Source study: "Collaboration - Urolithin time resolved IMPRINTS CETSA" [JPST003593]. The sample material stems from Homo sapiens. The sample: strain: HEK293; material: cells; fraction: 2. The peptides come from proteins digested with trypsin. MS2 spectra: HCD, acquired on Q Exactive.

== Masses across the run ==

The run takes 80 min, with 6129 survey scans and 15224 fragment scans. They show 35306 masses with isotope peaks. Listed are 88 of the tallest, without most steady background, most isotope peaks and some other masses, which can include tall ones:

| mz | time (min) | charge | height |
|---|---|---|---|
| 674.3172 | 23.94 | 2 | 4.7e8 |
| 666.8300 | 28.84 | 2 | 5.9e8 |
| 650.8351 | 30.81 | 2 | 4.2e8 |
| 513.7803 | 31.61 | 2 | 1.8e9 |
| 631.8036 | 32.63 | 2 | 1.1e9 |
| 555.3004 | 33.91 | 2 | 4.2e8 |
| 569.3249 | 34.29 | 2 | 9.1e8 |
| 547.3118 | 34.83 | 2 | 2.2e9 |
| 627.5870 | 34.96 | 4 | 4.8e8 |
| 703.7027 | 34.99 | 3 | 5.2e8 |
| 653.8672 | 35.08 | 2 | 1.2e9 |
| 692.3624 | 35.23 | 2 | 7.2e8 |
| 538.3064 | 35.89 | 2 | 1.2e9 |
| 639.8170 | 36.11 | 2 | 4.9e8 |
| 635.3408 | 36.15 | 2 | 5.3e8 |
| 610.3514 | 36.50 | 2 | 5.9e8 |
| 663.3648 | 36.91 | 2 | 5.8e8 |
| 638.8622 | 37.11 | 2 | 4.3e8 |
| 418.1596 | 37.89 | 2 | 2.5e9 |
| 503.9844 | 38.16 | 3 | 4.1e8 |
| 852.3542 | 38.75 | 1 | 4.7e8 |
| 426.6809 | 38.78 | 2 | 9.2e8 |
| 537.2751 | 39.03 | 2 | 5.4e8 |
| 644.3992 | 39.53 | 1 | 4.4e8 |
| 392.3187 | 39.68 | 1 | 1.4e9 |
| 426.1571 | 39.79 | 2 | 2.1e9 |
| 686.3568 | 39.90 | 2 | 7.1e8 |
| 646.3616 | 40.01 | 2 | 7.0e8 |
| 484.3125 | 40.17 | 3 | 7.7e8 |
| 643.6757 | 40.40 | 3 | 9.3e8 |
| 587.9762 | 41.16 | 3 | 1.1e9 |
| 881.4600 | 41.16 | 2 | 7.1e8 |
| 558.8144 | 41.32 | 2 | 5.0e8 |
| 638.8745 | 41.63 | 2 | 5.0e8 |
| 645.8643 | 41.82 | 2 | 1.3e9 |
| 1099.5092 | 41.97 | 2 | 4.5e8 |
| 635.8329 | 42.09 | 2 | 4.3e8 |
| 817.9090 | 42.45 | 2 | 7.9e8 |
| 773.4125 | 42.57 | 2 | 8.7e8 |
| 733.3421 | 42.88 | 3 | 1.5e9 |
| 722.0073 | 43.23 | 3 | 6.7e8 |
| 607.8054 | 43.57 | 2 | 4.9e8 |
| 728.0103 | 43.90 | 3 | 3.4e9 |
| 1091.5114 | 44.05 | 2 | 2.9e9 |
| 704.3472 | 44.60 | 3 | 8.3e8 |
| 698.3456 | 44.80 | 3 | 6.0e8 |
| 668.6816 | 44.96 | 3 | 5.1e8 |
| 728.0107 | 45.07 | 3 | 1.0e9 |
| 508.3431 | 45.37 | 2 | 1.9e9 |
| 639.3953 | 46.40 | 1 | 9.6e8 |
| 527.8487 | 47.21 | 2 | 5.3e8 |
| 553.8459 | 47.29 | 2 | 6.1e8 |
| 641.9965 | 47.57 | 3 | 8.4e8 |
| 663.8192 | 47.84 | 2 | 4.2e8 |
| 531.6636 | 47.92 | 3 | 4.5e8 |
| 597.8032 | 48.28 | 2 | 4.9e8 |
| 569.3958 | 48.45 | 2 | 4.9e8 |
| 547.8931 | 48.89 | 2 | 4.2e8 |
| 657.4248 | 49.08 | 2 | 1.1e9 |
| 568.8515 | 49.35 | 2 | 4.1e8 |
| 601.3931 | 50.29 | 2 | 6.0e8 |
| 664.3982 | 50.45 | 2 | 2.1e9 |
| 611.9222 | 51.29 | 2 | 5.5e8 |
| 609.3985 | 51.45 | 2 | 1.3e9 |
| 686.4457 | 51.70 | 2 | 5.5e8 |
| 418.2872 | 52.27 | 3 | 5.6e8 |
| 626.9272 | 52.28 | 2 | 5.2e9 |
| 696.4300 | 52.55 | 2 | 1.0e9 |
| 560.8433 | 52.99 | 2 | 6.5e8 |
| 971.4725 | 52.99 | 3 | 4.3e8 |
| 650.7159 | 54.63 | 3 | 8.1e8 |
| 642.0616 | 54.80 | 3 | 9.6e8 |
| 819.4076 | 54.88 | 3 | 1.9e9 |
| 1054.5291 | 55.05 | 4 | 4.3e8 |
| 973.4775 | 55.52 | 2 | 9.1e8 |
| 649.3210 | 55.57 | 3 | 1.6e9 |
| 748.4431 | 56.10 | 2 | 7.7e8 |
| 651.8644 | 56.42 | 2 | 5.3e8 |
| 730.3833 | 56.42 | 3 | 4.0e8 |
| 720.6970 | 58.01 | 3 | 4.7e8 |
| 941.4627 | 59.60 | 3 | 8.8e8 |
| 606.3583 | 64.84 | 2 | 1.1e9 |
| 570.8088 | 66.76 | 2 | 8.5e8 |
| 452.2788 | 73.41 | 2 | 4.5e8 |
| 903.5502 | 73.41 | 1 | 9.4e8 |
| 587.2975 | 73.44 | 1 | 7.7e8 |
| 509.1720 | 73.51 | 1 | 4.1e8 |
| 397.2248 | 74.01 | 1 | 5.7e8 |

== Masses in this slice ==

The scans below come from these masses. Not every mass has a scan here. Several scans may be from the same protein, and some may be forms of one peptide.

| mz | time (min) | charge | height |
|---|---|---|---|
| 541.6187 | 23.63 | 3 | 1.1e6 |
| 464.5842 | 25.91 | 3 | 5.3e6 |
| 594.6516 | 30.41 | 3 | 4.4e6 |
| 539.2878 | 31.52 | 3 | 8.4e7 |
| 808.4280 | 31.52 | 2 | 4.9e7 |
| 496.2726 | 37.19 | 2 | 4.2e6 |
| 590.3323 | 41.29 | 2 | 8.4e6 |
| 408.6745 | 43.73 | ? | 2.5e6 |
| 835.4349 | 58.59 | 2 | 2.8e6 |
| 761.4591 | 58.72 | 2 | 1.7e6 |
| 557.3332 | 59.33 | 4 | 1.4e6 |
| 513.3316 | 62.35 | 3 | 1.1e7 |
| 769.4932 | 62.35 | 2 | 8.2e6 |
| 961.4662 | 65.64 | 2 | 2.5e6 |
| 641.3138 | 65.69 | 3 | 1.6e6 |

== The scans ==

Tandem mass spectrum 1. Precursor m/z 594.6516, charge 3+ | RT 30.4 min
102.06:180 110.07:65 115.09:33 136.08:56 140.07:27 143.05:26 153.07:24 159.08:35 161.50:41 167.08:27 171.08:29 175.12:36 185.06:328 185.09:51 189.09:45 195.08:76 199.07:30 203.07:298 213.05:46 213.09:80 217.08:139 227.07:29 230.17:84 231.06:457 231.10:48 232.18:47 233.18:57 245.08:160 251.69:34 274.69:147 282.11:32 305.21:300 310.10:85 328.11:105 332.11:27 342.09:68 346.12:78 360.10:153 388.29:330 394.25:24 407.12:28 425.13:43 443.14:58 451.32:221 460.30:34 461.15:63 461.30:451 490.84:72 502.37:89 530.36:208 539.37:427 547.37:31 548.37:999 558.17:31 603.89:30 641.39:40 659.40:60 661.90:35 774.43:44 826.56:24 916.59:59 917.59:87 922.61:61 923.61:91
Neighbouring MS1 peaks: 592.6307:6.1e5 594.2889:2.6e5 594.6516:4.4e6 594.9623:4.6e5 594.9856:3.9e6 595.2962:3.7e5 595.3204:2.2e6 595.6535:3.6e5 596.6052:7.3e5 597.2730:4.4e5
Possible peptides:
  DDETDEPK[TMTpro]PK[TMTpro] - confident, 99%
Source protein: Cell division cycle and apoptosis regulator protein 1 (CCAR1, Q8IX12)
Peak annotations:
imm E	102.06
internal TD-28	189.09
internal TD-18	199.07
a2	203.07
b2-18	213.05
internal ET-18	213.09
internal TD	217.08
internal DE-18	227.07
b2	231.06
internal ET	231.10
internal DE	245.08
y2(2+)	274.69
tag ion	305.21
internal DET-18	328.11
a3	332.11
b3-18	342.09
internal DET	346.12
b3	360.10
b4-18	443.14
y1	451.32
b4	461.15
y3(2+)	490.84
y2-18	530.36
y4(2+)	539.37
y2	548.37
b5-18	558.17
y5(2+)	603.89
internal EPK[TMTpro]-18	641.39
internal EPK[TMTpro]	659.40
internal DEPK[TMTpro]	774.43

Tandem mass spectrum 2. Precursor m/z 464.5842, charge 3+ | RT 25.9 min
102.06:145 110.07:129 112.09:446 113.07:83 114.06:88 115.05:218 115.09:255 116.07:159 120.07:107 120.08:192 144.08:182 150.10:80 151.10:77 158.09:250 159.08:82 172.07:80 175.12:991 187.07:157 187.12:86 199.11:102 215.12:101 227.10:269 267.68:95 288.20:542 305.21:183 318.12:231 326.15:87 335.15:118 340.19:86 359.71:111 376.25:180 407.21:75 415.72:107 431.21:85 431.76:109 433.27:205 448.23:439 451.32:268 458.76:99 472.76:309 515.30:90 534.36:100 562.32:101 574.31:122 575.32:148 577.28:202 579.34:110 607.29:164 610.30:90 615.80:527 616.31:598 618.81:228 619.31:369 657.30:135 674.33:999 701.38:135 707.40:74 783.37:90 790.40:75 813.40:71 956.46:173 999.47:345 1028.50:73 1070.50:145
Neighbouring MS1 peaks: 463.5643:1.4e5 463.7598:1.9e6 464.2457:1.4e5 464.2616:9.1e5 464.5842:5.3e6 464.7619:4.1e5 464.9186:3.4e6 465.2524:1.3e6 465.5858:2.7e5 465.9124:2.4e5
Possible peptides:
  [TMTpro]-AGERPELC[Carbamidomethyl]R - confident, 99%
Source protein: 1-phosphatidylinositol 4,5-bisphosphate phosphodiesterase gamma-1 (PLCG1, P19174)
Peak annotations:
imm E	102.06
imm R-17	112.09
y1-17	158.09
y1	175.12
tag ion	305.21
y2-17	318.12
y2	335.15
internal PEL	340.19
b4(2+)	359.71
b1	376.25
y6-17(2+)	407.21
y6(2+)	415.72
y3-17	431.21
b2	433.27
y3	448.23
b6(2+)	472.76
b3	562.32
y4	577.28
y5-17	657.30
y5	674.33
y6-17	813.40
y8-17	999.47

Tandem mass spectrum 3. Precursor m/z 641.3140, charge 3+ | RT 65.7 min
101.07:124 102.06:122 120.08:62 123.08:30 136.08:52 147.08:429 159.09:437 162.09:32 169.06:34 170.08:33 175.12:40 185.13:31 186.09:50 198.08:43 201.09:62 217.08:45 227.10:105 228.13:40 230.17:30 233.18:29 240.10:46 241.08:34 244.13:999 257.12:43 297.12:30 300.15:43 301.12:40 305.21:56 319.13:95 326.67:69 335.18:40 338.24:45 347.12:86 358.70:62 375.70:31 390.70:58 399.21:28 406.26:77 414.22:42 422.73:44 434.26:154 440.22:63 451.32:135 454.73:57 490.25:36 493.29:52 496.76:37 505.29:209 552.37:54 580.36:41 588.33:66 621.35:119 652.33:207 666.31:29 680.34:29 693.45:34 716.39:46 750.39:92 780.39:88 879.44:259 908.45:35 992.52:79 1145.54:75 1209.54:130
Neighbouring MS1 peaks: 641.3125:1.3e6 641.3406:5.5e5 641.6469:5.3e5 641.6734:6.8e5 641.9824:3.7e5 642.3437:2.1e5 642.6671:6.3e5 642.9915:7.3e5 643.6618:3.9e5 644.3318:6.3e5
Possible peptides:
  [TMTpro]-EAM[Oxidation]QQADDWLGIPQ - confident, 99%
Source protein: Filamin-A (FLNA, P21333)
Peak annotations:
imm Q	101.07
imm E	102.06
y1	147.08
imm W	159.09
y2-17	227.10
y2	244.13
internal QQ	257.12
tag ion	305.21
a1	406.26
b1	434.26
b2	505.29
b3-64	588.33
b3	652.33
b4-64	716.39
b4	780.39
b5	908.45
b8-64	1145.54
b8	1209.54

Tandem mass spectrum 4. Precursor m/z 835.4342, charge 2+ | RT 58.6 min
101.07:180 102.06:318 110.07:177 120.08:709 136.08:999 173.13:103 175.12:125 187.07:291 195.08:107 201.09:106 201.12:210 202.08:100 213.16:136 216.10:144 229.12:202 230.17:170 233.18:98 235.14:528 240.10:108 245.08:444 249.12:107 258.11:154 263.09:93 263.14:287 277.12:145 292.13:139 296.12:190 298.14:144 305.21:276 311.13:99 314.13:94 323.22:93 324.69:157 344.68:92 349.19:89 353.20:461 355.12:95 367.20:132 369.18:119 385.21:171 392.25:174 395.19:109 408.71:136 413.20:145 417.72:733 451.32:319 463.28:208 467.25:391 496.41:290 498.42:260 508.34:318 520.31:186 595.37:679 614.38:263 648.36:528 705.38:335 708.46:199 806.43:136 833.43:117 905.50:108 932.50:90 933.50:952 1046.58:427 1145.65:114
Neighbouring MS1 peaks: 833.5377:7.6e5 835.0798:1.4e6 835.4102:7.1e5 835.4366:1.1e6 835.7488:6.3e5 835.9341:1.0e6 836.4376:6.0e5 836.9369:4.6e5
Possible peptides:
  [TMTpro]-SAGQGEVLVYVED - confident, 99%
Source protein: Filamin-A (FLNA, P21333)
Peak annotations:
imm Q	101.07
imm E	102.06
imm Y	136.08
y2-18	245.08
y2	263.09
tag ion	305.21
b1	392.25
b2	463.28
b3	520.31
b4	648.36
b5	705.38
a7	905.50
b7	933.50
b8	1046.58
b9	1145.65

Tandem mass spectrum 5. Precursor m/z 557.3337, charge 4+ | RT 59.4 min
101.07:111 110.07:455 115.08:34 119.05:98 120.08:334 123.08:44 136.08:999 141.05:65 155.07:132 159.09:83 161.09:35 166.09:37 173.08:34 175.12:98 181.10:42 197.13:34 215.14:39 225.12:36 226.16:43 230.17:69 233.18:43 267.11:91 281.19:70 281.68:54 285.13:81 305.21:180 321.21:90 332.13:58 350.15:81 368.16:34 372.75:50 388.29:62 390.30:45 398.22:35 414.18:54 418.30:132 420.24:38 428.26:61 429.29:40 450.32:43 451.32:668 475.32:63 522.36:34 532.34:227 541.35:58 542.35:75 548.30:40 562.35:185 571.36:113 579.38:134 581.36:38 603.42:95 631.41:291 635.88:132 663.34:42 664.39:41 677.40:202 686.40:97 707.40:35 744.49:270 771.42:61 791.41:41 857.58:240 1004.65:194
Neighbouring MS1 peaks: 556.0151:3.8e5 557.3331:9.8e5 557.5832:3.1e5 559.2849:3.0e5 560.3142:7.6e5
Possible peptides:
  [TMTpro]-IGGVILFHETLYQK[TMTpro] - confident, 99%
Source protein: Fructose-bisphosphate aldolase A (ALDOA, P04075) (or a close relative)
Peak annotations:
imm Q	101.07
imm H	110.07
imm F	120.08
imm Y	136.08
internal TL-18	197.13
internal TL	215.14
y1(2+)	226.16
internal HE	267.11
y2-17(2+)	281.68
internal FH	285.13
tag ion	305.21
internal HET-18	350.15
internal HET	368.16
a1	390.30
internal LFH	398.22
internal FHE	414.18
b1	418.30
y1	451.32
b2	475.32
b3	532.34
y2-17	562.35
b8(2+)	571.36
y2	579.38
a4	603.42
b4	631.41
b9(2+)	635.88
b10-18(2+)	677.40
b10(2+)	686.40
b5	744.49
b6	857.58
b7	1004.65

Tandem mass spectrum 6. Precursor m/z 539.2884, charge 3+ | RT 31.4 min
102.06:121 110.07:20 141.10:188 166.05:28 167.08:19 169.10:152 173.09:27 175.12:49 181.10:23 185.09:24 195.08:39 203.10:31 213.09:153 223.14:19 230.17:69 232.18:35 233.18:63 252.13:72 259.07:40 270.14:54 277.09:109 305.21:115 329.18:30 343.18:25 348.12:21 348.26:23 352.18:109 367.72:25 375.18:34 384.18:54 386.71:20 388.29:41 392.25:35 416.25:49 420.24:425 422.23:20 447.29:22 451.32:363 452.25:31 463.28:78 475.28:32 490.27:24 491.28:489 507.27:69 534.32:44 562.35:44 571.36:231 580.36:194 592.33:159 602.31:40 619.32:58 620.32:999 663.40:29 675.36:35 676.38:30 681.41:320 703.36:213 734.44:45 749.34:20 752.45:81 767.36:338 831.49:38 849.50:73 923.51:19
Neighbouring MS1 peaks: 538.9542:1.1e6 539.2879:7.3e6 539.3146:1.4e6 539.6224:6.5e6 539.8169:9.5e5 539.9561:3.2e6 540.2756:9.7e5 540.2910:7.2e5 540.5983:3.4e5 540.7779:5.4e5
Possible peptides:
  [TMTpro]-DAEM[Oxidation]PATEK[TMTpro] - confident, 99%
Source protein: Filamin-A (FLNA, P21333)
Peak annotations:
imm E	102.06
internal PA-28	141.10
internal PA	169.10
internal AT	173.09
internal PAT-18	252.13
internal EM[Oxidation]-18	259.07
internal PAT	270.14
internal EM[Oxidation]	277.09
tag ion	305.21
internal AEM[Oxidation]	348.12
y4-18(2+)	367.72
a1	392.25
y5-18(2+)	416.25
b1	420.24
y1	451.32
a2	463.28
b2	491.28
y2-18	562.35
y2	580.36
a3	592.33
b3-18	602.31
b3	620.32
y3-18	663.40
y3	681.41
b4-64	703.36
y4-18	734.44
b4-18	749.34
y4	752.45
b4	767.36
y5-18	831.49
y5	849.50

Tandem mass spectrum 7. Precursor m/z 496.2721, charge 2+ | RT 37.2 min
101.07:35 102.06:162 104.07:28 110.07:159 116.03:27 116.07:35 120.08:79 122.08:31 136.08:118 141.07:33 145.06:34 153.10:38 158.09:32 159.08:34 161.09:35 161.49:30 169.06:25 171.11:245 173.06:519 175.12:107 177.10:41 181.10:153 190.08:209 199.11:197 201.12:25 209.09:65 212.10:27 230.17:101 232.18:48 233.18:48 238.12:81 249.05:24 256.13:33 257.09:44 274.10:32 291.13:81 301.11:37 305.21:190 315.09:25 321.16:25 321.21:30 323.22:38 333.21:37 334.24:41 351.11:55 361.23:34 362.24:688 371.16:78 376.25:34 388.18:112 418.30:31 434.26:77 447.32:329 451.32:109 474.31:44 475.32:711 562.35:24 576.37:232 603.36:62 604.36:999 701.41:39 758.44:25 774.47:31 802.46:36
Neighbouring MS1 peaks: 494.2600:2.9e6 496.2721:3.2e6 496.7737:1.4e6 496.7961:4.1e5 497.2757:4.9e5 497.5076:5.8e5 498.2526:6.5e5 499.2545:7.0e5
Possible peptides:
  [TMTpro]-GIEPTGN - fairly confident, 90%
Source protein: Filamin-A (FLNA, P21333) (or a close relative)
Peak annotations:
imm E	102.06
y1-17	116.03
internal TG-18	141.07
internal TG	159.08
internal PT-28	171.11
y2-17	173.06
internal PT-18	181.10
y2	190.08
internal PT	199.11
internal PTG-18	238.12
internal PTG	256.13
y3-17	274.10
y3	291.13
tag ion	305.21
a1	334.24
b1	362.24
y4-17	371.16
y4	388.18
a2	447.32
b2	475.32
a3	576.37
b3	604.36
b4	701.41
a5	774.47
b5	802.46

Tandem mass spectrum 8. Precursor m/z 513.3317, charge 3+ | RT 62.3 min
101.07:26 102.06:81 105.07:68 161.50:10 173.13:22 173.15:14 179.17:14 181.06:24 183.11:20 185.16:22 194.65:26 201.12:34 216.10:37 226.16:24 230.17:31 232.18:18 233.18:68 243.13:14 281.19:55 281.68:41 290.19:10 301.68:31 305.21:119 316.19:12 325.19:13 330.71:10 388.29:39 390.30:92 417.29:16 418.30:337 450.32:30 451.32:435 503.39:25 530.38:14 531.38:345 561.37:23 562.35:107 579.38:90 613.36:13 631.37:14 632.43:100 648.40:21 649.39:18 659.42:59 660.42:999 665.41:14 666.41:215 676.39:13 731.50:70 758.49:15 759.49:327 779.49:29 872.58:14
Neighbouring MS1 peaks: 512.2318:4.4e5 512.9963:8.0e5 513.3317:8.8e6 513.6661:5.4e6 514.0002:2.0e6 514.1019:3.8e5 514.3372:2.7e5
Possible peptides:
  [TMTpro]-LLEVLSQK[TMTpro] - confident, 99%
Source protein: Filamin-A (FLNA, P21333) (or a close relative)
Peak annotations:
imm Q	101.07
imm E	102.06
internal LS-28	173.13
internal LS-18	183.11
internal LS	201.12
internal SQ	216.10
y1(2+)	226.16
internal LE	243.13
y2-17(2+)	281.68
y2(2+)	290.19
tag ion	305.21
y3-17(2+)	325.19
a1	390.30
b1	418.30
y1	451.32
a2	503.39
b2	531.38
y2-18	561.37
y2-17	562.35
y2	579.38
a3	632.43
y3-18	648.40
y3-17	649.39
b3	660.42
y3	666.41
a4	731.50
b4	759.49
y4	779.49
b5	872.58

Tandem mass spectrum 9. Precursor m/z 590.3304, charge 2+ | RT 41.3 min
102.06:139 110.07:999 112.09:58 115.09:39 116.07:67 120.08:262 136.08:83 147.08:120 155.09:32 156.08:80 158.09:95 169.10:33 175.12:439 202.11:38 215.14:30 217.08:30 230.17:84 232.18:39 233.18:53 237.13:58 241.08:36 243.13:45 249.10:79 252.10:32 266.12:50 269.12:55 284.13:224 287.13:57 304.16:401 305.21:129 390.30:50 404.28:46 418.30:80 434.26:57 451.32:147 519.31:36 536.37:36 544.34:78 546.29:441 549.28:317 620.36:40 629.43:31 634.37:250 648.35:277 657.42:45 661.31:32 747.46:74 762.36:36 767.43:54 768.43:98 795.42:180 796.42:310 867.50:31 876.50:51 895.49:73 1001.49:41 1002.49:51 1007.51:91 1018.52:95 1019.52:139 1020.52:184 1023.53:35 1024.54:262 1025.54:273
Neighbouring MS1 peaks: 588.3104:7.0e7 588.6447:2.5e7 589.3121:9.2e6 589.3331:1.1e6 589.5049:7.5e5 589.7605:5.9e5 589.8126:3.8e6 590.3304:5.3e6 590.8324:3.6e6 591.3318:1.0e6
Possible peptides:
  [TMTpro]-LTDLEQ[Deamidated]R - confident, 99%
Source protein: 1-phosphatidylinositol 4,5-bisphosphate phosphodiesterase gamma-1 (PLCG1, P19174)
Peak annotations:
imm E	102.06
imm R-17	112.09
y1-17	158.09
y1	175.12
y2-17	287.13
y2	304.16
tag ion	305.21
a1	390.30
b1	418.30
y4	546.29
b3	634.37
y5	661.31
b4	747.46
y6	762.36
b5	876.50

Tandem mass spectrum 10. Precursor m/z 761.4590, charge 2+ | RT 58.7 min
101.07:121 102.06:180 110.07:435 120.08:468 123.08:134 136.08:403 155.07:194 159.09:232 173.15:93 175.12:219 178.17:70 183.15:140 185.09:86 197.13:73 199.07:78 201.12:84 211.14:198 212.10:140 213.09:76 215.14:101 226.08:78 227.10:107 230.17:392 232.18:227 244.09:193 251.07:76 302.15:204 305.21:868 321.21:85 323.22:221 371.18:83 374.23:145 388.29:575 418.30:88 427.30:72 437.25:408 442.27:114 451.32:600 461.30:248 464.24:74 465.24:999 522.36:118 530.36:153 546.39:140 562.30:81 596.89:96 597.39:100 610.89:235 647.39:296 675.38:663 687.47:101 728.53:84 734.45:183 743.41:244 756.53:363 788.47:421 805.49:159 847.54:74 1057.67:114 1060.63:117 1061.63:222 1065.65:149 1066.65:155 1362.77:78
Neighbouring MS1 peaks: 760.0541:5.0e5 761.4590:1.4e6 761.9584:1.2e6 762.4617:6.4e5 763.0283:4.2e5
Possible peptides:
  [TMTpro]-C[Carbamidomethyl]PLLK[TMTpro]PW - fairly confident, 90%
Source protein: Fructose-bisphosphate aldolase A (ALDOA, P04075)
Peak annotations:
imm W	159.09
y2	302.15
tag ion	305.21
a1	437.25
b1	465.24
b2	562.30
b5(2+)	610.89
a3	647.39
b3	675.38
y3	734.45
internal PLLK[TMTpro]	756.53
b4	788.47
y4	847.54
y6	1057.67

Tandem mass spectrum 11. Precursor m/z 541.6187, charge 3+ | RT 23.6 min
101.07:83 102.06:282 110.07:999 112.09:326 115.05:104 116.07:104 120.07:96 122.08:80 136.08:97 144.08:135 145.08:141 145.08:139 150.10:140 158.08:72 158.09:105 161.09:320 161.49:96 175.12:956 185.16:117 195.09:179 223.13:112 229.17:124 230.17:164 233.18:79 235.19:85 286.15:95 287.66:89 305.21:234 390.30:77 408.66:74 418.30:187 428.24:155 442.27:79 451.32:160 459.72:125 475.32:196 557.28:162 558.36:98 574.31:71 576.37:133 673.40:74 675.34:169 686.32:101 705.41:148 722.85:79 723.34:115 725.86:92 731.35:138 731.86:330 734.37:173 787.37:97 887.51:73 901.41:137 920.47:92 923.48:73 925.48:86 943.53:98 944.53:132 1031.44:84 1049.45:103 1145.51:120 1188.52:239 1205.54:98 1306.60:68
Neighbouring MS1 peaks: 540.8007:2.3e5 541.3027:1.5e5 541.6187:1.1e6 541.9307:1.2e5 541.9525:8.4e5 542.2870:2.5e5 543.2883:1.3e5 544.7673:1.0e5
Possible peptides:
  [TMTpro]-IGTENTEENRR - confident, 99%
Source protein: Fructose-bisphosphate aldolase A (ALDOA, P04075)
Peak annotations:
imm E	102.06
imm R-17	112.09
y1-17	158.09
y1	175.12
y3(2+)	223.13
y4(2+)	287.66
tag ion	305.21
a1	390.30
b1	418.30
y3-17	428.24
y7(2+)	459.72
b2	475.32
y4-17	557.28
b3-18	558.36
y4	574.31
b3	576.37
y5-17	686.32
b4	705.41
y6-17	787.37
y7-17	901.41
y10-17	1188.52
y10	1205.54

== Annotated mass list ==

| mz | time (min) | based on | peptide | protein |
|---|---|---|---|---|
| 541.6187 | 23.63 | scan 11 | [TMTpro]-IGTENTEENRR | ALDOA |
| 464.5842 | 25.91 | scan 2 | [TMTpro]-AGERPELC[Carbamidomethyl]R | PLCG1 |
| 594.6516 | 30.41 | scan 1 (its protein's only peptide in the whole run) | DDETDEPK[TMTpro]PK[TMTpro] | CCAR1 (rests on one peptide) |
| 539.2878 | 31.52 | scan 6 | [TMTpro]-DAEM[Oxidation]PATEK[TMTpro] | FLNA |
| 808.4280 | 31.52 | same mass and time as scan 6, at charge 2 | [TMTpro]-DAEM[Oxidation]PATEK[TMTpro] | FLNA |
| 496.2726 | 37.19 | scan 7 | [TMTpro]-GIEPTGN | FLNA (or a close relative) |
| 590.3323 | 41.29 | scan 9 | [TMTpro]-LTDLEQ[Deamidated]R | PLCG1 |
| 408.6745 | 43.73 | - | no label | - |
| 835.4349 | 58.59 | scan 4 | [TMTpro]-SAGQGEVLVYVED | FLNA |
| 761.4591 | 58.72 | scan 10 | [TMTpro]-C[Carbamidomethyl]PLLK[TMTpro]PW | ALDOA |
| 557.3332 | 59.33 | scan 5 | [TMTpro]-IGGVILFHETLYQK[TMTpro] | ALDOA (or a close relative) |
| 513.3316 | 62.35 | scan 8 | [TMTpro]-LLEVLSQK[TMTpro] | FLNA (or a close relative) |
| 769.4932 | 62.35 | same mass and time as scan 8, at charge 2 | [TMTpro]-LLEVLSQK[TMTpro] | FLNA (or a close relative) |
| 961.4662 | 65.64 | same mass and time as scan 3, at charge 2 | [TMTpro]-EAM[Oxidation]QQADDWLGIPQ | FLNA |
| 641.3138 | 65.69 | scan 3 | [TMTpro]-EAM[Oxidation]QQADDWLGIPQ | FLNA |

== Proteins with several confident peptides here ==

- Scans 2 and 9: 2 peptides of 1-phosphatidylinositol 4,5-bisphosphate phosphodiesterase gamma-1 (PLCG1, P19174). These scans cover residues 198-204 and 240-248 of its 1290 residues.
- Scans 3, 4, 6, 7 and 8: 5 peptides of Filamin-A (FLNA, P21333). These scans cover residues 25-33, 80-87, 227-240, 290-296 and 310-322 of its 2647 residues. 2 of the peptides could also come from a close relative.
- Scans 5, 10 and 11: 3 peptides of Fructose-bisphosphate aldolase A (ALDOA, P04075). These scans cover residues 47-57, 74-87 and 290-296 of its 364 residues. 1 of the peptides could also come from a close relative.